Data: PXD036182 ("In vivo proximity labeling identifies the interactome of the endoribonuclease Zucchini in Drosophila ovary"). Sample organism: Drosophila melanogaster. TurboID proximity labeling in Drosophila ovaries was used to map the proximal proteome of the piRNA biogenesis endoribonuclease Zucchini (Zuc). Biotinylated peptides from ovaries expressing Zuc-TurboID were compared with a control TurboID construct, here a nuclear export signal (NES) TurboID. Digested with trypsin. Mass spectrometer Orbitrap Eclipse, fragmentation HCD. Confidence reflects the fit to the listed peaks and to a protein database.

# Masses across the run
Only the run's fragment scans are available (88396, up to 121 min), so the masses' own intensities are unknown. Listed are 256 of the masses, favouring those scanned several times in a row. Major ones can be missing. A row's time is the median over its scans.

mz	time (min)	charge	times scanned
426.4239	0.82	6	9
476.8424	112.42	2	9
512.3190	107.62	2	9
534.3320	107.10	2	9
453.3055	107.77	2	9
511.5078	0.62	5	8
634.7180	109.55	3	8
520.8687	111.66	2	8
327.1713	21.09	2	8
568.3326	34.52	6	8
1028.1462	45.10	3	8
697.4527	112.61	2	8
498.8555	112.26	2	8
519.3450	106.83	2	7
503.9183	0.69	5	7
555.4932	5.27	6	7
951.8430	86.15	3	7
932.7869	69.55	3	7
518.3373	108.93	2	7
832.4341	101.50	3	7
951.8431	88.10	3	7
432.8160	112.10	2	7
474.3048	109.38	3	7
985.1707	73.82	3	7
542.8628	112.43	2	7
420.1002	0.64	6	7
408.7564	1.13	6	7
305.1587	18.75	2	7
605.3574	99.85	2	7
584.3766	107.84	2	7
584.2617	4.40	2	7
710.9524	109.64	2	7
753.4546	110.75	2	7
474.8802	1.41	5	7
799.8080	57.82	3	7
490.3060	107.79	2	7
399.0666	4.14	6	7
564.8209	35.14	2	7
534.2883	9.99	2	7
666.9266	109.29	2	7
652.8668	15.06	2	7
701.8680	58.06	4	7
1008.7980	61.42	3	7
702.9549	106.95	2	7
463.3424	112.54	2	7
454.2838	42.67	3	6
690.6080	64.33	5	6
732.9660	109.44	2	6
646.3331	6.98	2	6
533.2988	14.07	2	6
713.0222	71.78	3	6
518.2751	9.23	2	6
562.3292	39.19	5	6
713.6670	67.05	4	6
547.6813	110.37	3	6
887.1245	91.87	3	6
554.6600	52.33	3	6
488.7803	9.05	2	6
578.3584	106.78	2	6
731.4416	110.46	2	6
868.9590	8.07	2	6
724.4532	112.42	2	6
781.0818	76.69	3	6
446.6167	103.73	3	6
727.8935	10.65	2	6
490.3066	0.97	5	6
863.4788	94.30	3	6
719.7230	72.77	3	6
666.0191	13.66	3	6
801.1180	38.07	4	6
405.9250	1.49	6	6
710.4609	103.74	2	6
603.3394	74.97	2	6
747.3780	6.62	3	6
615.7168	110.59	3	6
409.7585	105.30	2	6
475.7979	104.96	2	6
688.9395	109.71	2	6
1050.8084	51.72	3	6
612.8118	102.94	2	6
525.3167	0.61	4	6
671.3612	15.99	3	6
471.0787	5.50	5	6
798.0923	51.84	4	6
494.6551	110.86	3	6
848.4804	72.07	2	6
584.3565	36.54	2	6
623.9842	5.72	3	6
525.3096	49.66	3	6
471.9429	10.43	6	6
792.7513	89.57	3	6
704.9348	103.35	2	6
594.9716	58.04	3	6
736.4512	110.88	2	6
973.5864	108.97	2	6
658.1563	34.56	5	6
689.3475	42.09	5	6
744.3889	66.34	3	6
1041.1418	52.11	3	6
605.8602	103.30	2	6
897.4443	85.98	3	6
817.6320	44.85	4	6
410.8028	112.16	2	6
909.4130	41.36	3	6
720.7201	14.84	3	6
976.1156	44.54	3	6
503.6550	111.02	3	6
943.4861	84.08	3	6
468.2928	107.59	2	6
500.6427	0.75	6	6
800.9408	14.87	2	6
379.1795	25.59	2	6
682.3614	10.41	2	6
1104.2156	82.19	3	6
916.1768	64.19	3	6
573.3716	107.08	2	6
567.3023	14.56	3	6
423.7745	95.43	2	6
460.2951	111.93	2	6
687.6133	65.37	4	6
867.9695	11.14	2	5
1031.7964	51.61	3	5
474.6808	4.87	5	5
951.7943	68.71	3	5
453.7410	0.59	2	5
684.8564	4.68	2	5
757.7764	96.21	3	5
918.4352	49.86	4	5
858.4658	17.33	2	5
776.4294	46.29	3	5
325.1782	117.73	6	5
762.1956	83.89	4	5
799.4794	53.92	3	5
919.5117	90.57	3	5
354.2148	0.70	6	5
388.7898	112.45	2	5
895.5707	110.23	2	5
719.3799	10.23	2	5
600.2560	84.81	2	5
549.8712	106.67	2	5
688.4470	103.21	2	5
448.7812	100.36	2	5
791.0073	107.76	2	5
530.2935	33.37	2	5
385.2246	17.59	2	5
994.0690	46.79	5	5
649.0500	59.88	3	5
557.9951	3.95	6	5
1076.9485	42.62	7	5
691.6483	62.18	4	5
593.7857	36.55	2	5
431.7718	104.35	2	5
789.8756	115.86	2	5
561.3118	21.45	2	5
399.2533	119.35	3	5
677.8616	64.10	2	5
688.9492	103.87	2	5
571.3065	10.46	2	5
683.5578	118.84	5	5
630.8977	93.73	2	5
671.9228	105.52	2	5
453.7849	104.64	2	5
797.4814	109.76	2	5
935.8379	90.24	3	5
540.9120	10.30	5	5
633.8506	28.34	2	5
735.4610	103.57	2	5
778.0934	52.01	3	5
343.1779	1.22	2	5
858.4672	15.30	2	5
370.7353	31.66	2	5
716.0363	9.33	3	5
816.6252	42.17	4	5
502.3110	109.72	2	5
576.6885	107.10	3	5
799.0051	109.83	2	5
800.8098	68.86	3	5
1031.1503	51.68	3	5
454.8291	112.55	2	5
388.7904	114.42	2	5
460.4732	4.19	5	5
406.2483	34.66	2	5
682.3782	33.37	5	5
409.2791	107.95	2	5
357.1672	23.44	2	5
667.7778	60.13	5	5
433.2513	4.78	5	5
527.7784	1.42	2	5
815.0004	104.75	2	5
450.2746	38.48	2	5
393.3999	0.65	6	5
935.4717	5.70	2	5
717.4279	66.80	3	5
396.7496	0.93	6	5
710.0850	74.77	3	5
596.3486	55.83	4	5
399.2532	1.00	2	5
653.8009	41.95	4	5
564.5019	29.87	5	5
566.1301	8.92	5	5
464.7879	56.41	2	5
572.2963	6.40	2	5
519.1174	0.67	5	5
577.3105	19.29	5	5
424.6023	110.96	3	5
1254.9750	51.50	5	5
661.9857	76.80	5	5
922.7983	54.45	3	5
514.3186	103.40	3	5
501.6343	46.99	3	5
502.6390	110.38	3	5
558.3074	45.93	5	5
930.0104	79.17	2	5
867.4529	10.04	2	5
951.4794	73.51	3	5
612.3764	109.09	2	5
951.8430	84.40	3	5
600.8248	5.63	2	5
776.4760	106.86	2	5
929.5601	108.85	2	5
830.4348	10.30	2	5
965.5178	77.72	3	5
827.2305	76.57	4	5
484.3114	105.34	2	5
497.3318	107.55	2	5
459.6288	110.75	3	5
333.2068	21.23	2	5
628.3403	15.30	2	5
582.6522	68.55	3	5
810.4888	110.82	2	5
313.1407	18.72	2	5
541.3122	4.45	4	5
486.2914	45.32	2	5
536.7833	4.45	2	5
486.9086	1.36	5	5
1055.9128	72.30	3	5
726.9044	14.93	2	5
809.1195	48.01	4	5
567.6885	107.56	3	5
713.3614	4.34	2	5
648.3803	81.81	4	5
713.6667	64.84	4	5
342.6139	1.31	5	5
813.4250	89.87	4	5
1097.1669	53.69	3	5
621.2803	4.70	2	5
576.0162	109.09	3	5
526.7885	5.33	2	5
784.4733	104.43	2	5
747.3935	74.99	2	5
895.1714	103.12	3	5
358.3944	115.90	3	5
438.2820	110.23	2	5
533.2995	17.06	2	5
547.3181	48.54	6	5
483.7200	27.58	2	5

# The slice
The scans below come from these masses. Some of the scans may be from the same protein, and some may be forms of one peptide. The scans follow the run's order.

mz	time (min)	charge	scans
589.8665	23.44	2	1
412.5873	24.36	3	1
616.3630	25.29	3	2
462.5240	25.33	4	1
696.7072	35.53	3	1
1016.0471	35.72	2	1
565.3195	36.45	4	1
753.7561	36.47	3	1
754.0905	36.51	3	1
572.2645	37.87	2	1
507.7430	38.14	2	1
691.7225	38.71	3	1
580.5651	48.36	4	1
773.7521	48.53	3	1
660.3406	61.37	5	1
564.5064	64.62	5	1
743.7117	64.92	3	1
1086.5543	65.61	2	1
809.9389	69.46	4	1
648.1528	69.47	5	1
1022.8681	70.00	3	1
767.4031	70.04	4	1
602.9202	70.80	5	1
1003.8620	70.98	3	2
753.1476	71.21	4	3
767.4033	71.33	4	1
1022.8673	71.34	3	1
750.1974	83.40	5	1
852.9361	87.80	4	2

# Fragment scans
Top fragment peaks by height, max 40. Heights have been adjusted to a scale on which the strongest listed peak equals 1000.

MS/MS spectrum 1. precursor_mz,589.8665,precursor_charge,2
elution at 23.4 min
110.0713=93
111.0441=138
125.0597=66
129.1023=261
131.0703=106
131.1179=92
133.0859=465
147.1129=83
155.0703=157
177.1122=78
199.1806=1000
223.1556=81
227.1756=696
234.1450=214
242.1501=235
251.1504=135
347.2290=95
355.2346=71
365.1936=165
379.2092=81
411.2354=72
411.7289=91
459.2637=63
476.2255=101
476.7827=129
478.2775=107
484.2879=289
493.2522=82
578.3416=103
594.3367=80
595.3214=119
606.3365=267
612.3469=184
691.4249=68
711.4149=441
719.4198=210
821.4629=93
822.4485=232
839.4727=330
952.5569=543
Assignments:
110.0713  Imm-H
129.1023  y1-H2O
147.1129  y1
199.1806  a2
223.1556  internal-HI-CO
227.1756  b2
234.1450  y2
242.1501  internal-LQ
251.1504  internal-HI
347.2290  y3
355.2346  internal-LLQ
365.1936  internal-VQH
379.2092  internal-QHI
411.2354  y7-H2O^2
411.7289  y7-NH3^2
476.7827  y8^2
478.2775  internal-VQHI
484.2879  y4
493.2522  internal-QVQH
594.3367  y5-H2O
595.3214  y5-NH3
612.3469  y5
711.4149  y6
821.4629  y7-H2O
822.4485  y7-NH3
839.4727  y7
952.5569  y8
Best candidate: LLLQVQHISK (confident, 99%)
Source protein: ADP,ATP carrier protein (sesB, Q26365)

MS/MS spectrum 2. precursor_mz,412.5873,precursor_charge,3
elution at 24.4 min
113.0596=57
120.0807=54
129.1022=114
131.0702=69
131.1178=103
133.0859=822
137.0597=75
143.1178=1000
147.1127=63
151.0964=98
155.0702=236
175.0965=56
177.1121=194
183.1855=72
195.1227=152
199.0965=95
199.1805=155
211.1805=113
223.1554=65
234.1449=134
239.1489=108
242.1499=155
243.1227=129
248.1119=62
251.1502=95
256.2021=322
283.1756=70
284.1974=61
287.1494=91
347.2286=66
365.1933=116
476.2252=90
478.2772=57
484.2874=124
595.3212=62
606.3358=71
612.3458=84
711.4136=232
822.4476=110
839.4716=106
Against scan 1, this peptide measures about 57.02 Da heavier. Recurring here: scan 1's y1, y2, y3, y4, y5, y6 and y7. Shifted by that mass: that scan's b2 to 284.1974.
Assignments:
129.1022  y1-H2O
143.1178  a1
147.1127  y1
234.1449  y2
256.2021  a2
284.1974  b2
347.2286  y3
365.1933  internal-VQH
478.2772  internal-VQHI
484.2874  y4
595.3212  y5-NH3
612.3458  y5
711.4136  y6
822.4476  y7-NH3
839.4716  y7
Best candidate: [Carbamidomethyl]-LLLQVQHISK (leaning, 70%) / something unlisted (doubtful, 30%)
Source protein: ADP,ATP carrier protein (sesB, Q26365), if the peptide is right

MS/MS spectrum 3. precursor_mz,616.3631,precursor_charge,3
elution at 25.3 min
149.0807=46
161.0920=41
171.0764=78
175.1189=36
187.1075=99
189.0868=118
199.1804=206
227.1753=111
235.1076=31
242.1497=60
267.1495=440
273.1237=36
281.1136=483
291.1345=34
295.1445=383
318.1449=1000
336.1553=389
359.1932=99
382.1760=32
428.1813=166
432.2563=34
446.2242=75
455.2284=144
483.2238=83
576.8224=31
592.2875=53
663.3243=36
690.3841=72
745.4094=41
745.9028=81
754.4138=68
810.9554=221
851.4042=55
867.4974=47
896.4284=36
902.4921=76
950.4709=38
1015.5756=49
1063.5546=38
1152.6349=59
Against scan 1, the neutral mass is about 668.35 Da heavier. The peaks in common include scan 1's b2. Shifted by that mass, divided by the ion's charge: that scan's y2 to 902.4921 (y8 here), y3 to 1015.5756 (y9 here), y4 to 1152.6349 (y10 here), y8^2 to 810.9554 (y14^2 here).
Assignments:
199.1804  a2
227.1753  b2
359.1932  y3
446.2242  y4
576.8224  y10^2
690.3841  y12^2
745.4094  y13-H2O^2
745.9028  y13-NH3^2
754.4138  y13^2
810.9554  y14^2
867.4974  y15^2
902.4921  y8
1015.5756  y9
1152.6349  y10
Best candidate: LLLQVQHISKQISPDK (confident, 99%)
Source protein: ADP,ATP carrier protein (sesB, Q26365)
Apparently also in the isolation window: DVGC[Carbamidomethyl]THLIVSTAC[Carbamidomethyl]GSLR (3+), giving y1 175.1189, y4 432.2563, y5 592.2875, y6 663.3243, y8 851.4042, b8 896.4284, y9 950.4709, y10 1063.5546

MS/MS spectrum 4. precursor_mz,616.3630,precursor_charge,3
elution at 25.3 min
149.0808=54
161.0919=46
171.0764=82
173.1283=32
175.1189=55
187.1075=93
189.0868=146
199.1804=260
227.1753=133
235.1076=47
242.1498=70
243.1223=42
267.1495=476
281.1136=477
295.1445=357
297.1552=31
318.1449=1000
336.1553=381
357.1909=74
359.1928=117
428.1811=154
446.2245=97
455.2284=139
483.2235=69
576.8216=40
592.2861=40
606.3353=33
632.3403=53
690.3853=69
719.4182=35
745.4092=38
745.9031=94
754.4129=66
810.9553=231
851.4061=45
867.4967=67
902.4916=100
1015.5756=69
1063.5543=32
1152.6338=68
Same precursor as scan 3 and at about the same time. Recurring here: scan 3's y8, y9, y10, y10^2, y12^2, y13^2, y14^2 and y15^2.
Assignments:
199.1804  a2
227.1753  b2
359.1928  y3
446.2245  y4
576.8216  y10^2
632.3403  y11-NH3^2
690.3853  y12^2
745.4092  y13-H2O^2
745.9031  y13-NH3^2
754.4129  y13^2
810.9553  y14^2
867.4967  y15^2
902.4916  y8
1015.5756  y9
1152.6338  y10
Best candidate: LLLQVQHISKQISPDK (confident, 99%)
Source protein: ADP,ATP carrier protein (sesB, Q26365)

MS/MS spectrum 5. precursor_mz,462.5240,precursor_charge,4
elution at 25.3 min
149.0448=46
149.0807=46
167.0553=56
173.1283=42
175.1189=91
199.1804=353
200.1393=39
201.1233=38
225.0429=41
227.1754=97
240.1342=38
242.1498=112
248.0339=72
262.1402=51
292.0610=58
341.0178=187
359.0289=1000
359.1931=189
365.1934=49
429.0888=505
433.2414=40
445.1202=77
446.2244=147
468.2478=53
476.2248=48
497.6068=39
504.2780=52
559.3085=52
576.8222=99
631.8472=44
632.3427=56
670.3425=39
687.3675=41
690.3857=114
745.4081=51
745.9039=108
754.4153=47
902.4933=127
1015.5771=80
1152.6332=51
The same neutral mass as scan 4, in a different charge state and at about the same time. Shared peaks include that scan's y3, y4, y8, y9, y10, y10^2, y12^2 and y13^2.
Assignments:
199.1804  a2
227.1754  b2
262.1402  y2
359.1931  y3
365.1934  internal-VQH
446.2244  y4
559.3085  y5
576.8222  y10^2
631.8472  y11-H2O^2
632.3427  y11-NH3^2
670.3425  y6-NH3
687.3675  y6
690.3857  y12^2
745.4081  y13-H2O^2
745.9039  y13-NH3^2
754.4153  y13^2
902.4933  y8
1015.5771  y9
1152.6332  y10
Best candidate: LLLQVQHISKQISPDK (confident, 99%)
Source protein: ADP,ATP carrier protein (sesB, Q26365)

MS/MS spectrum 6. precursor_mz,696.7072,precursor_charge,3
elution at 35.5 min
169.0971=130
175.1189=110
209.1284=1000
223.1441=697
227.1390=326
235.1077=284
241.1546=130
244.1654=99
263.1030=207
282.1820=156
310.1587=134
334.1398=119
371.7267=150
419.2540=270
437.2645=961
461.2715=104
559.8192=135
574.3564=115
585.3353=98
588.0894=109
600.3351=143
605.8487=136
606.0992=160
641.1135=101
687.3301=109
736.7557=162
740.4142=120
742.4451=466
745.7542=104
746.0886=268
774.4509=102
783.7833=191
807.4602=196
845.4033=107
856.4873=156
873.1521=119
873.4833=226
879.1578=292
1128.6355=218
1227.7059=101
Assignments:
175.1189  y1
209.1284  y3^2
235.1077  a2
263.1030  b2
282.1820  internal-API
334.1398  b3
585.3353  y5
605.8487  y11-NH3^2
856.4873  y8
1128.6355  y10
1227.7059  y11
Best candidate: DFAAGGISAAVSK[Carbamidomethyl]TAVAPIER (tentative, 40%) / something unlisted (tentative, 60%)
Source protein: ADP,ATP carrier protein (sesB, Q26365), if the peptide is right

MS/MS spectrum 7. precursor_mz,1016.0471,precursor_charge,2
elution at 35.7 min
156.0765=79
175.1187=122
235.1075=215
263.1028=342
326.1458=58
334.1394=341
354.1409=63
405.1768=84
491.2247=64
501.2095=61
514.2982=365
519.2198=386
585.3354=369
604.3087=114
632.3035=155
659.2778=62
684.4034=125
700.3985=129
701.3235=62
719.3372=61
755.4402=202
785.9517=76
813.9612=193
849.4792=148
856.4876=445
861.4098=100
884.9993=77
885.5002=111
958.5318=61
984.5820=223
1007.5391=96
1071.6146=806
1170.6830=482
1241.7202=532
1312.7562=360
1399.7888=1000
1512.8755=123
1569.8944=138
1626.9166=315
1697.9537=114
Assignments:
175.1187  y1
235.1075  a2
263.1028  b2
334.1394  b3
405.1768  b4
491.2247  a6
501.2095  b6-H2O
514.2982  y4
519.2198  b6
585.3354  y5
604.3087  a7
632.3035  b7
684.4034  y6
700.3985  y14^2
701.3235  b8-H2O
719.3372  b8
755.4402  y7
813.9612  y17^2
849.4792  y18^2
856.4876  y8
861.4098  b10
884.9993  y19^2
885.5002  y19^2 isotope
958.5318  y20^2
984.5820  y9
1007.5391  prec-NH3^2
1071.6146  y10
1170.6830  y11
1241.7202  y12
1312.7562  y13
1399.7888  y14
1512.8755  y15
1569.8944  y16
1626.9166  y17
1697.9537  y18
Best candidate: DFAAGGISAAVSKTAVAPIER (confident, 99%)
Source protein: ADP,ATP carrier protein (sesB, Q26365)

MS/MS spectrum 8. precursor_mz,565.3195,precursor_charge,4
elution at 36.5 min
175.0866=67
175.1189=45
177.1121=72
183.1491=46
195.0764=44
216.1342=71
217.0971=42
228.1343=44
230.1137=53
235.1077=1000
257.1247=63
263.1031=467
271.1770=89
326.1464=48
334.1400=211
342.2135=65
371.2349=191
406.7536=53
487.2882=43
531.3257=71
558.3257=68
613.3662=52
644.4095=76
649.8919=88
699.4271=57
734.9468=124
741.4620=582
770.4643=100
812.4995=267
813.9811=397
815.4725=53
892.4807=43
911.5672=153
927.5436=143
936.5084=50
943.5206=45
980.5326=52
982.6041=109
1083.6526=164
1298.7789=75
Against scan 7, this peptide measures about 227.17 Da heavier. Shared peaks include scan 7's b2 and b3. Shifted by that mass: scan 7's y4 to 741.4620 (y6 here), y5 to 812.4995 (y7 here), y6 to 911.5672 (y8 here), y7 to 982.6041 (y9 here), y8 to 1083.6526 (y10 here).
Assignments:
216.1342  internal-SK
228.1343  internal-GGI
230.1137  internal-SAA
235.1077  a2
257.1247  internal-AAGG
263.1031  b2
334.1400  b3
371.2349  y6^2
406.7536  y7^2
531.3257  y4
644.4095  y5
649.8919  y12^2
699.4271  y13^2
734.9468  y14^2
741.4620  y6
770.4643  y15^2
812.4995  y7
813.9811  y16^2
911.5672  y8
927.5436  y19^2
982.6041  y9
1083.6526  y10
1298.7789  y12
Best candidate: DFAAGGISAAVSKTAVAPIERVK (confident, 99%)
Source protein: ADP,ATP carrier protein (sesB, Q26365)

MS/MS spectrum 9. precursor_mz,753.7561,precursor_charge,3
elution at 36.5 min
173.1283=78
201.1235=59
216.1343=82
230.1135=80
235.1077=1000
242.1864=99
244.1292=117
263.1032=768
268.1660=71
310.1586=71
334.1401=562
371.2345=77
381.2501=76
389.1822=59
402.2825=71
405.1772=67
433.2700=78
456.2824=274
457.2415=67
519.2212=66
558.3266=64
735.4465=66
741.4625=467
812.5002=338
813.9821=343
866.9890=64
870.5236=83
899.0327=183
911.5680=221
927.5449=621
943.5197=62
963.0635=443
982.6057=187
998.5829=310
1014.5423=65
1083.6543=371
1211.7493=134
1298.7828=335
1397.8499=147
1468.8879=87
Assignments:
173.1283  internal-IS-CO
201.1235  internal-IS
216.1343  internal-SK
230.1135  internal-SAA
235.1077  a2
263.1032  b2
268.1660  internal-VAP
334.1401  b3
371.2345  y6^2
381.2501  internal-VAPI
402.2825  y3
405.1772  b4
519.2212  b6
741.4625  y6
812.5002  y7
813.9821  y16^2
870.5236  y17^2
899.0327  y18^2
911.5680  y8
927.5449  y19^2
963.0635  y20^2
982.6057  y9
998.5829  y21^2
1083.6543  y10
1211.7493  y11
1298.7828  y12
1397.8499  y13
1468.8879  y14
Best candidate: DFAAGGISAAVSKTAVAPIERVK with an M+1 precursor (confident, 99%)
Source protein: ADP,ATP carrier protein (sesB, Q26365)

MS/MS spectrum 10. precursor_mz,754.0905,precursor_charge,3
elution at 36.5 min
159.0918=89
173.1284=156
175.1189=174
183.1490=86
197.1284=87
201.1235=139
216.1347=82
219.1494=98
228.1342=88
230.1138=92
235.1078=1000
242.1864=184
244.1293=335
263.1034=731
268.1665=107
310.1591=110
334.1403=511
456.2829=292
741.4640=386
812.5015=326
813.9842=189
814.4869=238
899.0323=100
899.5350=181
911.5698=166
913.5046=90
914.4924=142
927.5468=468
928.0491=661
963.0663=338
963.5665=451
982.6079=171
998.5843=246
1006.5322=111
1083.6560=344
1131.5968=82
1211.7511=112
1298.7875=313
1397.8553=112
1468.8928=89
Assignments:
173.1284  internal-IS-CO
201.1235  internal-IS
216.1347  internal-SK
228.1342  internal-GGI
230.1138  internal-SAA
235.1078  a2
263.1034  b2
268.1665  internal-VAP
334.1403  b3
741.4640  y6
812.5015  y7
813.9842  y16^2
814.4869  y16^2 isotope
899.0323  y18^2
899.5350  y18^2 isotope
911.5698  y8
927.5468  y19^2
928.0491  y19^2 isotope
963.0663  y20^2
963.5665  y20^2 isotope
982.6079  y9
998.5843  y21^2
1083.6560  y10
1211.7511  y11
1298.7875  y12
1397.8553  y13
1468.8928  y14
Best candidate: DFAAGGISAAVSKTAVAPIERVK with an M+2 precursor (confident, 99%)
Source protein: ADP,ATP carrier protein (sesB, Q26365)

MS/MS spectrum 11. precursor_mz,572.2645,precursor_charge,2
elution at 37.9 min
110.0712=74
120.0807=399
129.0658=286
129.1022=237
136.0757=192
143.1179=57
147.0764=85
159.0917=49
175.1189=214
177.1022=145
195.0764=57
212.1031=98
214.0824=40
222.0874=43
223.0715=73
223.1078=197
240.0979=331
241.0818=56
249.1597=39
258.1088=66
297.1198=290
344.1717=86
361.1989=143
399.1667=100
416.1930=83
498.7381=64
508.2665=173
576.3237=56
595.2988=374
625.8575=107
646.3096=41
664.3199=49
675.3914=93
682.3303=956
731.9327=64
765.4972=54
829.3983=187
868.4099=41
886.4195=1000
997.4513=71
Assignments:
120.0807  Imm-F
159.0917  Imm-W
175.1189  y1
240.0979  b2-H2O
241.0818  b2-NH3
258.1088  b2
297.1198  b3-H2O
344.1717  y2-NH3
361.1989  y2
498.7381  y8-H2O^2
508.2665  y3
595.2988  y4
664.3199  y5-H2O
682.3303  y5
829.3983  y6
868.4099  y7-H2O
886.4195  y7
997.4513  y8-NH3
Best candidate: EQGFSSFWR (confident, 99%)
Source protein: ADP,ATP carrier protein (sesB, Q26365)

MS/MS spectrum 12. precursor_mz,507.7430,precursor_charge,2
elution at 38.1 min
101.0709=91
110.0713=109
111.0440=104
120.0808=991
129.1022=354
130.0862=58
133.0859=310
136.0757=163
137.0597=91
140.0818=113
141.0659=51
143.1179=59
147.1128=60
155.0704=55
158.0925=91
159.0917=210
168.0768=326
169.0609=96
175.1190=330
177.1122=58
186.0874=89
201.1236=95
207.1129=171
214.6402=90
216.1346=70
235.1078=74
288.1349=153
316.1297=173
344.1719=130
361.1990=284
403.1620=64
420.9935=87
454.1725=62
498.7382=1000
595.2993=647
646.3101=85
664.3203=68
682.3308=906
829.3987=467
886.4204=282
Against scan 11, the neutral mass is about 129.04 Da lighter. The peaks in common include that scan's y1, y2, y4, y5, y6 and y7.
Assignments:
101.0709  a1
120.0808  Imm-F
158.0925  a2
159.0917  Imm-W
168.0768  b2-H2O
169.0609  b2-NH3
175.1190  y1
186.0874  b2
207.1129  internal-FS-CO
235.1078  internal-FS
316.1297  b3-NH3
344.1719  y2-NH3
361.1990  y2
403.1620  b4-NH3
498.7382  prec-H2O^2
595.2993  y4
664.3203  y5-H2O
682.3308  y5
829.3987  y6
886.4204  y7
Best candidate: QGFSSFWR (confident, 99%)
Source protein: ADP,ATP carrier protein (sesB, Q26365)

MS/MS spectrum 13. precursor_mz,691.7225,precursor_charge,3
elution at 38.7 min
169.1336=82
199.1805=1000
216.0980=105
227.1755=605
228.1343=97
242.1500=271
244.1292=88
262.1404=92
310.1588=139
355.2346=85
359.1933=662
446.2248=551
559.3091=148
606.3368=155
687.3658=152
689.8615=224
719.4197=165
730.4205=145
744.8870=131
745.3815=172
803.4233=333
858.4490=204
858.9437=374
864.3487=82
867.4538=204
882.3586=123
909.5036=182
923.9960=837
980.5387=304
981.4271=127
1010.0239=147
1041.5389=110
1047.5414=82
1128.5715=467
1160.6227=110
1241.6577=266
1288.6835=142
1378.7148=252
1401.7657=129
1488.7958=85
Against scan 3, this peptide measures about 226.08 Da heavier. Recurring here: that scan's b2, y3 and y4. Shifted by that mass, divided by the ion's charge: that scan's y8 to 1128.5715, y9 to 1241.6577, y10 to 1378.7148, y10^2 to 689.8615, y12^2 to 803.4233.
Assignments:
199.1805  a2
227.1755  b2
228.1343  internal-QV
242.1500  internal-LQ
244.1292  y2-H2O
262.1404  y2
355.2346  internal-LLQ
359.1933  y3
446.2248  y4
559.3091  y5
687.3658  y6
689.8615  y10^2
744.8870  y11-H2O^2
745.3815  y11-NH3^2
803.4233  y12^2
858.4490  y13-H2O^2
858.9437  y13-NH3^2
867.4538  y13^2
923.9960  y14^2
980.5387  y15^2
1041.5389  y7
1128.5715  y8
1241.6577  y9
1378.7148  y10
Best candidate: LLLQVQHISK[Biotin]QISPDK (fairly confident, 90%)
Source protein: ADP,ATP carrier protein (sesB, Q26365)

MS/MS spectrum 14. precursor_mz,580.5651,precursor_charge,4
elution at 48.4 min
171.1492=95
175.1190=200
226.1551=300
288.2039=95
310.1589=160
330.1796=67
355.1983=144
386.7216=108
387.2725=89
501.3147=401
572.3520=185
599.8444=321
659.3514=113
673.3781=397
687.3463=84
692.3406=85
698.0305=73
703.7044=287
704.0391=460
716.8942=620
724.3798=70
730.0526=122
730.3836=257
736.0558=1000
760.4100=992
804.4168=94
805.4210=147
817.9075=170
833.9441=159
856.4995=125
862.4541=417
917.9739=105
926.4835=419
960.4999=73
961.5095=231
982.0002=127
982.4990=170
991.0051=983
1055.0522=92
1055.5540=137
Assignments:
175.1190  y1
226.1551  internal-PK
288.2039  y2
355.1983  internal-PKE
387.2725  y3
501.3147  y4
572.3520  y5
599.8444  y10^2
673.3781  y11^2
687.3463  internal-PKEQGF
703.7044  y18^3
704.0391  y18^3 isotope
716.8942  y12^2
736.0558  y19^3
760.4100  y13^2
817.9075  b14^2
833.9441  y14^2
856.4995  y8
862.4541  y15^2
917.9739  y16-NH3^2
926.4835  y16^2
982.0002  y17-H2O^2
982.4990  y17-NH3^2
991.0051  y17^2
1055.0522  y18^2
1055.5540  y18^2 isotope
Best candidate: IPKEQGFSSFWRGNLANVIR (confident, 99%)
Source protein: ADP,ATP carrier protein (sesB, Q26365)

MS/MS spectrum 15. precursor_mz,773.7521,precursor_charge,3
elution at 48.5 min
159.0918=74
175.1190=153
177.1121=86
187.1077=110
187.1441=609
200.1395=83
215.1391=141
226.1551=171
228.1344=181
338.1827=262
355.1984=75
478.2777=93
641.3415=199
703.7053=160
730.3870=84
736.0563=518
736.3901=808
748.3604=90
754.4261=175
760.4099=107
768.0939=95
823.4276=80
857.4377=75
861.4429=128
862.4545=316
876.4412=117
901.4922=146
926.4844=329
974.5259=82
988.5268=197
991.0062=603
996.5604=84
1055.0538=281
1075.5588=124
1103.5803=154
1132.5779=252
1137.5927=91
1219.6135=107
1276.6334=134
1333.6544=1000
Same neutral mass as scan 14, in a different charge state and at about the same time. Recurring here: scan 14's y1, y13^2, y15^2, y16^2, y17^2, y18^2, y18^3 and y19^3.
Assignments:
159.0918  Imm-W
175.1190  y1
355.1984  internal-PKE
703.7053  y18^3
736.0563  y19^3
736.3901  y19^3 isotope
760.4099  y13^2
862.4545  y15^2
926.4844  y16^2
991.0062  y17^2
1055.0538  y18^2
1103.5803  y19^2
Best candidate: IPKEQGFSSFWRGNLANVIR (fairly confident, 90%)
Source protein: ADP,ATP carrier protein (sesB, Q26365)

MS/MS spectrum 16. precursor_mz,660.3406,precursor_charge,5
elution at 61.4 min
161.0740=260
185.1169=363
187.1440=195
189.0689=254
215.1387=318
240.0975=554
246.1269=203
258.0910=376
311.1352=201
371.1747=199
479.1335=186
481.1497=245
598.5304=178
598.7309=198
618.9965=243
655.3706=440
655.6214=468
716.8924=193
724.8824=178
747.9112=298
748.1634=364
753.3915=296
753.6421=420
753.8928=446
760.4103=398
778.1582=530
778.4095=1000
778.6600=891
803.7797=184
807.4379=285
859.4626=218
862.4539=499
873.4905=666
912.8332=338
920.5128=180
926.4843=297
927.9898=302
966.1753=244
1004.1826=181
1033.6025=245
Relative to scan 15, the neutral mass is about 978.43 Da heavier. Shared peaks include that scan's y13^2, y15^2 and y16^2.
Assignments:
161.0740  a2
189.0689  b2
716.8924  y12^2
760.4103  y13^2
862.4539  y15^2
926.4843  y16^2
Best candidate: GMVDC[Carbamidomethyl]FIRIPKEQGFSSFWRGNLANVIR (tentative, 60%) / something unlisted (tentative, 40%)
Source protein: ADP,ATP carrier protein (sesB, Q26365), if the peptide is right

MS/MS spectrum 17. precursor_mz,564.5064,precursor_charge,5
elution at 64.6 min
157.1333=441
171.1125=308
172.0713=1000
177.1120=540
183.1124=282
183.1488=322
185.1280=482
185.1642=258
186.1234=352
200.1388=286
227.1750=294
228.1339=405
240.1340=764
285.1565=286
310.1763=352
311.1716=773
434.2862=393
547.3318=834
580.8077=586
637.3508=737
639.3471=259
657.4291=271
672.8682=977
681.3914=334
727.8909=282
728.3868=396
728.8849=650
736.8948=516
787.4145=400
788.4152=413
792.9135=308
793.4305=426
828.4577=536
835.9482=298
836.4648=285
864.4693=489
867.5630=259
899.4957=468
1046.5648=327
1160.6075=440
Assignments:
157.1333  internal-LA-CO
172.0713  b2
185.1280  internal-LA
200.1388  internal-NL-CO
228.1339  internal-NL
285.1565  b3
310.1763  y2
580.8077  y9^2
637.3508  y10^2
672.8682  y11^2
681.3914  y5
727.8909  y12-H2O^2
728.3868  y12-NH3^2
728.8849  b13-H2O^2
736.8948  y12^2
787.4145  y13^2
828.4577  y6
835.9482  y14^2
899.4957  y7
1046.5648  y8
1160.6075  y9
Best candidate: GNLANVIRYFPTQALNFAFKDKYK (confident, 99%)
Source protein: ADP,ATP carrier protein (sesB, Q26365)

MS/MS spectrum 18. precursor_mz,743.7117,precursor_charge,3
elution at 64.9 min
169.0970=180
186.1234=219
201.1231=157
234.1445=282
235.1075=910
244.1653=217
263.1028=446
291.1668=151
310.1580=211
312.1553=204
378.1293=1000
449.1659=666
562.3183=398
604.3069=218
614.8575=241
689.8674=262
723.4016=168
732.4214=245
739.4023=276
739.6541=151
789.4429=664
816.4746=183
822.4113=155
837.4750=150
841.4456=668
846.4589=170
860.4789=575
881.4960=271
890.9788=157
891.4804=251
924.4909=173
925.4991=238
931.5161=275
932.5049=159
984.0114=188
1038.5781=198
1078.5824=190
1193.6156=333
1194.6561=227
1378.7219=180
Assignments:
201.1231  internal-IS
234.1445  y2
235.1075  a2
263.1028  b2
378.1293  b3
449.1659  b4
562.3183  y6
689.8674  y14^2
732.4214  y8
739.4023  y15^2
789.4429  y9
841.4456  y17^2
860.4789  y10
890.9788  y18^2
891.4804  y18^2 isotope
931.5161  y11
984.0114  y20^2
1078.5824  y12
1193.6156  y13
1378.7219  y14
Best candidate: DFDAVGFVK[Carbamidomethyl]DFAAGGISAAVSK (fairly confident, 90%)
Source protein: ADP,ATP carrier protein (sesB, Q26365)

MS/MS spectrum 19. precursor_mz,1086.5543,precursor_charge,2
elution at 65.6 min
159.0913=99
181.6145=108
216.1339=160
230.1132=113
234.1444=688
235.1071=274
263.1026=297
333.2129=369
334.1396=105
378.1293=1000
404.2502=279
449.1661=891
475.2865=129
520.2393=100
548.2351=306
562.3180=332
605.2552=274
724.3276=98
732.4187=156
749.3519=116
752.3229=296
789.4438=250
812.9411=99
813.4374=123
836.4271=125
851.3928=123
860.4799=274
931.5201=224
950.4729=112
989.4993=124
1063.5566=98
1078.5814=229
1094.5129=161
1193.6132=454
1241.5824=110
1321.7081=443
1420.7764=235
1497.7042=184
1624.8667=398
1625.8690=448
Relative to scan 18, the neutral mass is about 57.02 Da lighter. Recurring here: scan 18's y2, y6, y8, y9, y10, y11, y12 and y13. Shifted by that mass, divided by the ion's charge: scan 18's y14 to 1321.7081, y17^2 to 812.9411.
Assignments:
216.1339  y2-H2O
230.1132  internal-SAA
234.1444  y2
235.1071  a2
263.1026  b2
333.2129  y3
334.1396  internal-FDA
378.1293  b3
404.2502  y4
449.1661  b4
475.2865  y5
520.2393  a5
548.2351  b5
562.3180  y6
605.2552  b6
724.3276  a7
732.4187  y8
749.3519  b15^2
752.3229  b7
789.4438  y9
812.9411  y17^2
813.4374  y17^2 isotope
851.3928  b8
860.4799  y10
931.5201  y11
1078.5814  y12
1094.5129  b10
1193.6132  y13
1241.5824  b11
1321.7081  y14
1420.7764  y15
1497.7042  b15
1624.8667  y17
1625.8690  y17 isotope
Best candidate: DFDAVGFVKDFAAGGISAAVSK (confident, 99%)
Source protein: ADP,ATP carrier protein (sesB, Q26365)

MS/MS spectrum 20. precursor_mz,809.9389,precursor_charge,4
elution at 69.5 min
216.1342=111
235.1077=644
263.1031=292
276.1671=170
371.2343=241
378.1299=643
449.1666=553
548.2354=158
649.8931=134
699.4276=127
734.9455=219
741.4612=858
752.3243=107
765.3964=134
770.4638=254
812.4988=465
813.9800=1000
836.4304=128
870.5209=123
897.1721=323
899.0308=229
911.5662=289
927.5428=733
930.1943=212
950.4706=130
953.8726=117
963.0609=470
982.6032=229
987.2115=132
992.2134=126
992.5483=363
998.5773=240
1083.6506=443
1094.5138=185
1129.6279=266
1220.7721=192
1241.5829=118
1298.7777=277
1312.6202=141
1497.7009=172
Against scan 8, the neutral mass is about 978.48 Da heavier. The peaks in common include scan 8's y10, y12, y12^2, y13^2, y14^2, y15^2, y16^2 and y19^2. Shifted by that mass: that scan's b3 to 1312.6202 (b12 here).
Assignments:
216.1342  internal-SK
235.1077  a2
263.1031  b2
371.2343  y6^2
378.1299  b3
449.1666  b4
548.2354  b5
649.8931  y12^2
699.4276  y13^2
734.9455  y14^2
741.4612  y6
752.3243  b7
770.4638  y15^2
812.4988  y7
813.9800  y16^2
870.5209  y17^2
897.1721  y27^3
899.0308  y18^2
911.5662  y8
927.5428  y19^2
930.1943  y28^3
953.8726  y29^3
963.0609  y20^2
982.6032  y9
992.2134  y30^3
992.5483  y30^3 isotope
998.5773  y21^2
1083.6506  y10
1094.5138  b10
1129.6279  y23^2
1241.5829  b11
1298.7777  y12
1312.6202  b12
1497.7009  b15
Best candidate: DFDAVGFVKDFAAGGISAAVSKTAVAPIERVK (confident, 99%)
Source protein: ADP,ATP carrier protein (sesB, Q26365)

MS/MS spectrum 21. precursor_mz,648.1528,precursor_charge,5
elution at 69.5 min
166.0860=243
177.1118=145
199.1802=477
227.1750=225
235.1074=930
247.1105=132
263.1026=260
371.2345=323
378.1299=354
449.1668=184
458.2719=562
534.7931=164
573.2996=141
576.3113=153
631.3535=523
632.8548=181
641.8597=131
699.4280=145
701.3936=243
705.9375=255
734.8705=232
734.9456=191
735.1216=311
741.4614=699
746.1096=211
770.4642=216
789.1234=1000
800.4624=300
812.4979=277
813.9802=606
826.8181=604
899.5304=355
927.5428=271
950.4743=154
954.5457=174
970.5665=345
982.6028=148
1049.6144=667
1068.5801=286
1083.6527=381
Same neutral mass as scan 20, at another charge and at about the same time. Recurring here: scan 20's y7, y9, y10, y13^2, y14^2, y15^2, y16^2 and y19^2.
Assignments:
235.1074  a2
263.1026  b2
371.2345  y6^2
378.1299  b3
449.1668  b4
699.4280  y13^2
734.9456  y14^2
741.4614  y6
770.4642  y15^2
812.4979  y7
813.9802  y16^2
927.5428  y19^2
954.5457  y20-NH3^2
982.6028  y9
1083.6527  y10
Best candidate: DFDAVGFVKDFAAGGISAAVSKTAVAPIERVK (fairly confident, 90%)
Source protein: ADP,ATP carrier protein (sesB, Q26365)
Apparently also in the isolation window: ILENLRGGTNIITLLAVVKDPVSR (4+), giving b2 227.1750, y4 458.2719, y5 573.2996, y6 701.3936, y7 800.4624, y8 899.5304, y9 970.5665, b10 1068.5801

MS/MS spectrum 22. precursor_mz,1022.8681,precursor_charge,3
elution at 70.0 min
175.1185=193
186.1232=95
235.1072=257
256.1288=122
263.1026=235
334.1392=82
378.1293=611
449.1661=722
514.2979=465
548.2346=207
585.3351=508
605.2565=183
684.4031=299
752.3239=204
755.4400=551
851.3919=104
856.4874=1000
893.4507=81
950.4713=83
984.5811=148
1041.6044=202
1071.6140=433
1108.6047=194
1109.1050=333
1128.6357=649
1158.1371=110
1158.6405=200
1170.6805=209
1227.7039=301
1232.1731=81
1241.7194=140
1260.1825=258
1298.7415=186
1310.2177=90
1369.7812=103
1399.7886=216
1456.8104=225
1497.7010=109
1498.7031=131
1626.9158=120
Compared with scan 20, the neutral mass is about 170.14 Da lighter. Shared peaks include scan 20's b2, b3, b4, b5, b7 and b15. Shifted by that mass: that scan's y12 to 1128.6357 (y10 here).
Assignments:
175.1185  y1
235.1072  a2
263.1026  b2
334.1392  internal-FDA
378.1293  b3
449.1661  b4
514.2979  y4
548.2346  b5
585.3351  y5
605.2565  b6
684.4031  y6
752.3239  b7
755.4400  y7
851.3919  b8
856.4874  y8
1041.6044  y9
1108.6047  y22^2
1109.1050  y22^2 isotope
1128.6357  y10
1158.1371  y23^2
1158.6405  y23^2 isotope
1227.7039  y11
1260.1825  y25^2
1298.7415  y12
1369.7812  y13
1456.8104  y14
1497.7010  b15
1498.7031  b15 isotope
1626.9158  y16
Best candidate: DFDAVGFVKDFAAGGISAAVSK[Carbamidomethyl]TAVAPIER (tentative, 55%) / DFDAVGFVK[Carbamidomethyl]DFAAGGISAAVSKTAVAPIER (doubtful, 10%) / something unlisted (doubtful, 35%)
Source protein: ADP,ATP carrier protein (sesB, Q26365), if the peptide is right

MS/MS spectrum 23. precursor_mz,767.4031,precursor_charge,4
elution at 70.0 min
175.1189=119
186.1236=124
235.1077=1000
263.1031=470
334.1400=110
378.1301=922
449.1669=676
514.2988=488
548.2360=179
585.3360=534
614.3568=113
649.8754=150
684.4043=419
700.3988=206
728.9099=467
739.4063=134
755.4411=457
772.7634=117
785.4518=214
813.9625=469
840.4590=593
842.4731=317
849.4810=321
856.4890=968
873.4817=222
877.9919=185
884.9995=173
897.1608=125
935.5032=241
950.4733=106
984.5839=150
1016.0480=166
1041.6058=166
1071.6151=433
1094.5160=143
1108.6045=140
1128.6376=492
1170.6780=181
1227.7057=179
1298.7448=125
Relative to scan 20, the neutral mass is about 170.14 Da lighter. Shared peaks include that scan's b2, b3, b4, b5 and b10. Shifted by that mass, divided by the ion's charge: scan 20's y12 to 1128.6376 (y10 here), y13^2 to 614.3568 (y11^2 here), y14^2 to 649.8754 (y12^2 here), y16^2 to 728.9099 (y14^2 here), y17^2 to 785.4518 (y15^2 here).
Assignments:
175.1189  y1
235.1077  a2
263.1031  b2
334.1400  internal-FDA
378.1301  b3
449.1669  b4
514.2988  y4
548.2360  b5
585.3360  y5
614.3568  y11^2
649.8754  y12^2
684.4043  y6
728.9099  y14^2
739.4063  y22^3
755.4411  y7
785.4518  y15^2
813.9625  y16^2
840.4590  y25^3
842.4731  y17^2
856.4890  y8
873.4817  y26^3
877.9919  y18^2
897.1608  y27^3
935.5032  y28^3
1041.6058  y9
1094.5160  b10
1108.6045  y22^2
1128.6376  y10
1227.7057  y11
1298.7448  y12
Best candidate: DFDAVGFVKDFAAGGISAAVSK[Carbamidomethyl]TAVAPIER (leaning, 70%) / something unlisted (doubtful, 30%)
Source protein: ADP,ATP carrier protein (sesB, Q26365), if the peptide is right

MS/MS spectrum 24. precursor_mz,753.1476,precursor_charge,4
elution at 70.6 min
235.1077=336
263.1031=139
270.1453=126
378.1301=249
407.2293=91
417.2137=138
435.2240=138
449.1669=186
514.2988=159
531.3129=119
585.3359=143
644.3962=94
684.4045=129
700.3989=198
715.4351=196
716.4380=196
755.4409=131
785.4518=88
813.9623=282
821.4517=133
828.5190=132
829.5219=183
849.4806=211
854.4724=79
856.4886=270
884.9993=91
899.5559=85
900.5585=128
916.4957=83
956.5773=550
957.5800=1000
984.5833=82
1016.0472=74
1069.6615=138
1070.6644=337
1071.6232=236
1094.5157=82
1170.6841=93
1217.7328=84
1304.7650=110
Against scan 20, this peptide measures about 227.17 Da lighter. Recurring here: scan 20's b2, b3, b4 and b10. Shifted by that mass: that scan's y6 to 514.2988 (y4 here), y7 to 585.3359 (y5 here), y8 to 684.4045 (y6 here), y9 to 755.4409 (y7 here), y10 to 856.4886 (y8 here).
Assignments:
235.1077  a2
263.1031  b2
378.1301  b3
449.1669  b4
514.2988  y4
585.3359  y5
684.4045  y6
700.3989  y14^2
755.4409  y7
785.4518  y16^2
813.9623  y17^2
821.4517  y25^3
849.4806  y18^2
854.4724  y26^3
856.4886  y8
884.9993  y19^2
916.4957  y28^3
984.5833  y9
1016.0472  y21^2
1071.6232  y10
1094.5157  b10
1170.6841  y11
Best candidate: DFDAVGFVKDFAAGGISAAVSKTAVAPIER (confident, 99%)
Source protein: ADP,ATP carrier protein (sesB, Q26365)
Apparently also in the isolation window: LSSFIGAIAIGDLVK (2+), giving b4 435.2240, y5 531.3129, y6 644.3962, y7 715.4351, y8 828.5190, y9 899.5559, y10 956.5773, y11 1069.6615

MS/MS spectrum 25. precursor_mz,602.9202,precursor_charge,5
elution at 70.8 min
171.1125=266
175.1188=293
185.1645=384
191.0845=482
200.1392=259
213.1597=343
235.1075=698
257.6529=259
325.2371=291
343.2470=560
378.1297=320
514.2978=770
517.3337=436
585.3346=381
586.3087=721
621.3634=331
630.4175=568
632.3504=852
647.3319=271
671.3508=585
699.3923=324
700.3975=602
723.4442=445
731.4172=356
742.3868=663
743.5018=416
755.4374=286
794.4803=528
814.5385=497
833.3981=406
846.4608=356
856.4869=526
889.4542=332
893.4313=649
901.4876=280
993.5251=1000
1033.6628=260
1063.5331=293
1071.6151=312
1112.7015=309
Assignments:
175.1188  y1
235.1075  a2
257.6529  y4^2
378.1297  b3
514.2978  y4
585.3346  y5
621.3634  y12^2
700.3975  y14^2
755.4374  y7
856.4869  y8
1071.6151  y10
Best candidate: DFDAVGFVKDFAAGGISAAVSKTAVAPIER with an M+1 precursor (fairly confident, 90%)
Source protein: ADP,ATP carrier protein (sesB, Q26365)

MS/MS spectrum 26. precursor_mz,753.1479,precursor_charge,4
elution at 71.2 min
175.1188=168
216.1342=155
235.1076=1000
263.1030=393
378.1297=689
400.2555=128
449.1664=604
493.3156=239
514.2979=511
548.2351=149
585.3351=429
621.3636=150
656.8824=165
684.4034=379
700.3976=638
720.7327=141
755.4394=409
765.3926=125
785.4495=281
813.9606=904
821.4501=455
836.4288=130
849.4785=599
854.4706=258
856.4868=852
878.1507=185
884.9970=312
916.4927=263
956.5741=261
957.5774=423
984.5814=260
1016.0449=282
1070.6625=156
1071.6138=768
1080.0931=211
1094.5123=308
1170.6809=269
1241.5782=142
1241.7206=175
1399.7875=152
Same precursor as scan 24. The peaks in common include scan 24's y16^2, y17^2, y18^2, y19^2, y21^2, y25^3, y26^3 and y28^3.
Assignments:
175.1188  y1
216.1342  internal-SK
235.1076  a2
263.1030  b2
378.1297  b3
400.2555  internal-KTAV
449.1664  b4
514.2979  y4
548.2351  b5
585.3351  y5
621.3636  y12^2
656.8824  y13^2
684.4034  y6
700.3976  y14^2
755.4394  y7
785.4495  y16^2
813.9606  y17^2
821.4501  y25^3
849.4785  y18^2
854.4706  y26^3
856.4868  y8
878.1507  y27^3
884.9970  y19^2
916.4927  y28^3
984.5814  y9
1016.0449  y21^2
1071.6138  y10
1080.0931  y22^2
1094.5123  b10
1170.6809  y11
1241.5782  b11
1241.7206  y12
1399.7875  y14
Best candidate: DFDAVGFVKDFAAGGISAAVSKTAVAPIER (confident, 99%)
Source protein: ADP,ATP carrier protein (sesB, Q26365)

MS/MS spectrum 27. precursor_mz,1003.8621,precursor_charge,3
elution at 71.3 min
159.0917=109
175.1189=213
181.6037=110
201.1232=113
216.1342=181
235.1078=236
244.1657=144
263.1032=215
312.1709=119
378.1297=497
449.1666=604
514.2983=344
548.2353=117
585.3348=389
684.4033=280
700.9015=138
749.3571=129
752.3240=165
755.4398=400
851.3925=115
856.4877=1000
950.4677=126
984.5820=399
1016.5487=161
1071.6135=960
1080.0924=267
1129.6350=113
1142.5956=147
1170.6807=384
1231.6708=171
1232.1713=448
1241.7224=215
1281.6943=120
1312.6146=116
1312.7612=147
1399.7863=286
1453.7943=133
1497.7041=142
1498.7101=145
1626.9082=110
Same neutral mass as scan 26, at another charge and at about the same time. Shared peaks include scan 26's y7, y8, y9, y10, y11, y12, y14 and y22^2.
Assignments:
175.1189  y1
201.1232  internal-IS
216.1342  internal-SK
235.1078  a2
263.1032  b2
378.1297  b3
449.1666  b4
514.2983  y4
548.2353  b5
585.3348  y5
684.4033  y6
749.3571  b15^2
752.3240  b7
755.4398  y7
851.3925  b8
856.4877  y8
984.5820  y9
1071.6135  y10
1080.0924  y22^2
1129.6350  y23^2
1170.6807  y11
1231.6708  y25^2
1232.1713  y25^2 isotope
1241.7224  y12
1312.6146  b12
1312.7612  y13
1399.7863  y14
1497.7041  b15
1498.7101  b15 isotope
1626.9082  y17
Best candidate: DFDAVGFVKDFAAGGISAAVSKTAVAPIER (confident, 99%)
Source protein: ADP,ATP carrier protein (sesB, Q26365)

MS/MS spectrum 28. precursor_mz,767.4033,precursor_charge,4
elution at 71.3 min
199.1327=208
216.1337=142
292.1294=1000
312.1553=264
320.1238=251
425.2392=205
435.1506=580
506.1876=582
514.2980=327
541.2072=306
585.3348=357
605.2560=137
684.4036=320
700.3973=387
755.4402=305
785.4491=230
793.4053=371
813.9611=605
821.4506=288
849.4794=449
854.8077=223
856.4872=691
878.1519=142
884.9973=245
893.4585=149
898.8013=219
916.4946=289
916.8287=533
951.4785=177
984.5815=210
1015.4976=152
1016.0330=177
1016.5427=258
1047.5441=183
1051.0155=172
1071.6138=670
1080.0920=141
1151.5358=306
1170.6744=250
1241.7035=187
Compared with scan 27, the neutral mass is about 57.02 Da heavier. Recurring here: that scan's y5, y6, y7, y8, y9, y10, y11 and y22^2. Shifted by that mass: that scan's b2 to 320.1238, b3 to 435.1506, b4 to 506.1876, b5 to 605.2560.
Assignments:
216.1337  internal-SK
292.1294  a2
320.1238  b2
435.1506  b3
506.1876  b4
514.2980  y4
585.3348  y5
605.2560  b5
684.4036  y6
700.3973  y14^2
755.4402  y7
785.4491  y16^2
813.9611  y17^2
821.4506  y25^3
849.4794  y18^2
856.4872  y8
878.1519  y27^3
884.9973  y19^2
916.4946  y28^3
916.8287  y28^3 isotope
984.5815  y9
1071.6138  y10
1080.0920  y22^2
1151.5358  b10
1170.6744  y11
Best candidate: [Carbamidomethyl]-DFDAVGFVKDFAAGGISAAVSKTAVAPIER (leaning, 70%) / something unlisted (doubtful, 30%)
Source protein: ADP,ATP carrier protein (sesB, Q26365), if the peptide is right

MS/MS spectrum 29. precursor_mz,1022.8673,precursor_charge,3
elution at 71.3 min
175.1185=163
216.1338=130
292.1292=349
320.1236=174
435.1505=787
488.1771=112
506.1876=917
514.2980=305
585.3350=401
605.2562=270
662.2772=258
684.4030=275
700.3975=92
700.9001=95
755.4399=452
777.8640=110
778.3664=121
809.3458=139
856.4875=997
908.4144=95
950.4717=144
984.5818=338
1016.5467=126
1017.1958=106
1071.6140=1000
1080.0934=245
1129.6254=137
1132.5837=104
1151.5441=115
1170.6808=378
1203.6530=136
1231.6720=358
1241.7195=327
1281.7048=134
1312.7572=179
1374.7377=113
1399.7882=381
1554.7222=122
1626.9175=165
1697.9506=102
Relative to scan 27, this peptide measures about 57.02 Da heavier. Recurring here: scan 27's y11, y12, y13, y14, y17, y22^2, y23^2 and y25^2. Moved by the same mass: scan 27's b2 to 320.1236, b3 to 435.1505, b4 to 506.1876, b5 to 605.2562, b7 to 809.3458.
Assignments:
175.1185  y1
216.1338  internal-SK
292.1292  a2
320.1236  b2
435.1505  b3
488.1771  b4-H2O
506.1876  b4
514.2980  y4
585.3350  y5
605.2562  b5
662.2772  b6
684.4030  y6
700.3975  y14^2
700.9001  y14^2 isotope
755.4399  y7
777.8640  b15^2
778.3664  b15^2 isotope
809.3458  b7
856.4875  y8
908.4144  b8
984.5818  y9
1017.1958  prec-NH3^3
1071.6140  y10
1080.0934  y22^2
1129.6254  y23^2
1151.5441  b10
1170.6808  y11
1231.6720  y25^2
1241.7195  y12
1312.7572  y13
1399.7882  y14
1554.7222  b15
1626.9175  y17
1697.9506  y18
Best candidate: [Carbamidomethyl]-DFDAVGFVKDFAAGGISAAVSKTAVAPIER (leaning, 75%) / something unlisted (doubtful, 25%)
Source protein: ADP,ATP carrier protein (sesB, Q26365), if the peptide is right

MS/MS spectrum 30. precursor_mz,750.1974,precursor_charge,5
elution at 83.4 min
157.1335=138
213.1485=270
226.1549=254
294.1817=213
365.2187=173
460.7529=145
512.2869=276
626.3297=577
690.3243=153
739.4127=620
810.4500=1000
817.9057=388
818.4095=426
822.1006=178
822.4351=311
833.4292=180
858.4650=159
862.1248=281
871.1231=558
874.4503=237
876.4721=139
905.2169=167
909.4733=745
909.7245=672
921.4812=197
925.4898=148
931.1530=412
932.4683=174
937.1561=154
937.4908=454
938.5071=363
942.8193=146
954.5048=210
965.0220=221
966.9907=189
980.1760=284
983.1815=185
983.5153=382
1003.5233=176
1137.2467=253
Assignments:
226.1549  internal-PK
294.1817  y2
365.2187  y3
512.2869  y4
626.3297  y5
739.4127  y6
810.4500  y7
817.9057  b14^2
818.4095  b14^2 isotope
822.1006  b21^3
822.4351  b21^3 isotope
858.4650  y14^2
871.1231  b22^3
874.4503  b15^2
921.4812  y8-NH3
937.1561  b24^3
937.4908  prec^4
938.5071  y8
965.0220  y16^2
966.9907  b17^2
983.1815  y25^3
983.5153  y25^3 isotope
1003.5233  b26^3
Best candidate: IPKEQGFSSFWRGNLANVIRYFPTQALNFAFK (fairly confident, 90%)
Source protein: ADP,ATP carrier protein (sesB, Q26365)

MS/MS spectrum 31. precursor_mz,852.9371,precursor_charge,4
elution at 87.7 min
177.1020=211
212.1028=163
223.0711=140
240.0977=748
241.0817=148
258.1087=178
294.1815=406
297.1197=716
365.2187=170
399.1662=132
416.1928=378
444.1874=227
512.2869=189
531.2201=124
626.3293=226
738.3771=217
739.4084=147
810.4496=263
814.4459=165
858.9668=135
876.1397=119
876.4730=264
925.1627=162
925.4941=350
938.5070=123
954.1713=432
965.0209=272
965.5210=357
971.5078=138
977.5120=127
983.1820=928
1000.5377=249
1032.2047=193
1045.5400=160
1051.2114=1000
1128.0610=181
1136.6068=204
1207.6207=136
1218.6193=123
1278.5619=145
Compared with scan 30, the neutral mass is about 338.23 Da lighter. Recurring here: that scan's y3, y4, y5, y6, y7, y8, y16^2 and y25^3.
Assignments:
240.0977  b2-H2O
241.0817  b2-NH3
258.1087  b2
294.1815  y2
297.1197  b3-H2O
365.2187  y3
444.1874  b4-H2O
512.2869  y4
531.2201  b5-H2O
626.3293  y5
739.4084  y6
810.4496  y7
876.1397  y22^3
876.4730  y22^3 isotope
925.1627  y23^3
925.4941  y23^3 isotope
938.5070  y8
954.1713  y24^3
965.0209  y16^2
965.5210  y16^2 isotope
983.1820  y25^3
1000.5377  y17^2
1032.2047  y26^3
1051.2114  y27^3
1128.0610  b19-H2O^2
1136.6068  y10
1278.5619  b11-H2O
Best candidate: EQGFSSFWRGNLANVIRYFPTQALNFAFK (confident, 99%)
Source protein: ADP,ATP carrier protein (sesB, Q26365)

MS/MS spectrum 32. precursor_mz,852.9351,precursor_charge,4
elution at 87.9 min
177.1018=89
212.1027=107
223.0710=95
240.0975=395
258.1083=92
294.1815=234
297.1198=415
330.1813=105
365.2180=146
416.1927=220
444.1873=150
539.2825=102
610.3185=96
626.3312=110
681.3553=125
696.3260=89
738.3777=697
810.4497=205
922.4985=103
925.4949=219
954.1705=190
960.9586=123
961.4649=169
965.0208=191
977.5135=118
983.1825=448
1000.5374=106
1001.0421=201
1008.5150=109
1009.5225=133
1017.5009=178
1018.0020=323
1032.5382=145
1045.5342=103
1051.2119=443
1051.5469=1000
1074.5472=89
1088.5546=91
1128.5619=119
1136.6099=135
The same precursor as scan 31 and at about the same time. The peaks in common include that scan's y5, y7, y10, y16^2, y17^2, y24^3, y25^3 and y27^3.
Assignments:
240.0975  b2-H2O
258.1083  b2
294.1815  y2
297.1198  b3-H2O
365.2180  y3
444.1873  b4-H2O
626.3312  y5
696.3260  b12-H2O^2
810.4497  y7
954.1705  y24^3
965.0208  y16^2
983.1825  y25^3
1000.5374  y17^2
1001.0421  y17^2 isotope
1051.2119  y27^3
1051.5469  y27^3 isotope
1128.5619  b19-NH3^2
1136.6099  y10
Best candidate: EQGFSSFWRGNLANVIRYFPTQALNFAFK (fairly confident, 90%)
Source protein: ADP,ATP carrier protein (sesB, Q26365)

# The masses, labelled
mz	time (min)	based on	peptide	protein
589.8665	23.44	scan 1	LLLQVQHISK	sesB
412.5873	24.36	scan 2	[Carbamidomethyl]-LLLQVQHISK (uncertain)	sesB, if the peptide is right
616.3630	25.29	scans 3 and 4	LLLQVQHISKQISPDK	sesB
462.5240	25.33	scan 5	LLLQVQHISKQISPDK	sesB
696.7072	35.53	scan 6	DFAAGGISAAVSK[Carbamidomethyl]TAVAPIER (only a guess)	sesB, if the peptide is right
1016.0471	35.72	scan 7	DFAAGGISAAVSKTAVAPIER	sesB
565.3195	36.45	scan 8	DFAAGGISAAVSKTAVAPIERVK	sesB
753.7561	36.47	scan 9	DFAAGGISAAVSKTAVAPIERVK with an M+1 precursor	sesB
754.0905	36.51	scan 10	DFAAGGISAAVSKTAVAPIERVK with an M+2 precursor	sesB
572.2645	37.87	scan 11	EQGFSSFWR	sesB
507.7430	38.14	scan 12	QGFSSFWR	sesB
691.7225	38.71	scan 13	LLLQVQHISK[Biotin]QISPDK	sesB
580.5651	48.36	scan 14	IPKEQGFSSFWRGNLANVIR	sesB
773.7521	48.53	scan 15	IPKEQGFSSFWRGNLANVIR	sesB
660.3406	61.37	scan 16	GMVDC[Carbamidomethyl]FIRIPKEQGFSSFWRGNLANVIR (uncertain)	sesB, if the peptide is right
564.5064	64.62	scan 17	GNLANVIRYFPTQALNFAFKDKYK	sesB
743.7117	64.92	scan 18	DFDAVGFVK[Carbamidomethyl]DFAAGGISAAVSK	sesB
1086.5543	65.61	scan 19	DFDAVGFVKDFAAGGISAAVSK	sesB
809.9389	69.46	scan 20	DFDAVGFVKDFAAGGISAAVSKTAVAPIERVK	sesB
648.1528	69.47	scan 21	DFDAVGFVKDFAAGGISAAVSKTAVAPIERVK	sesB
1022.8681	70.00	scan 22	DFDAVGFVKDFAAGGISAAVSK[Carbamidomethyl]TAVAPIER (uncertain)	sesB, if the peptide is right
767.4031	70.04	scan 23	DFDAVGFVKDFAAGGISAAVSK[Carbamidomethyl]TAVAPIER (uncertain)	sesB, if the peptide is right
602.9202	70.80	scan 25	DFDAVGFVKDFAAGGISAAVSKTAVAPIER with an M+1 precursor	sesB
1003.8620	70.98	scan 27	DFDAVGFVKDFAAGGISAAVSKTAVAPIER	sesB
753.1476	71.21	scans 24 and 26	DFDAVGFVKDFAAGGISAAVSKTAVAPIER	sesB
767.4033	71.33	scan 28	[Carbamidomethyl]-DFDAVGFVKDFAAGGISAAVSKTAVAPIER (uncertain)	sesB, if the peptide is right
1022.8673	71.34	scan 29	[Carbamidomethyl]-DFDAVGFVKDFAAGGISAAVSKTAVAPIER (uncertain)	sesB, if the peptide is right
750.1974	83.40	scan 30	IPKEQGFSSFWRGNLANVIRYFPTQALNFAFK	sesB
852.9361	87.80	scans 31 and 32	EQGFSSFWRGNLANVIRYFPTQALNFAFK	sesB

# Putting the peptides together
- Scans 1, 3, 4, 5, 7, 8, 9, 10, 11, 12, 13, 14, 15, 17, 18, 19, 20, 21, 24, 25, 26, 27, 30, 31 and 32: 13 peptides of ADP,ATP carrier protein (sesB, Q26365). These scans cover residues 17-64 and 76-111 of its 312 residues. Scans 2, 6, 16, 22, 23, 28 and 29 may belong here too.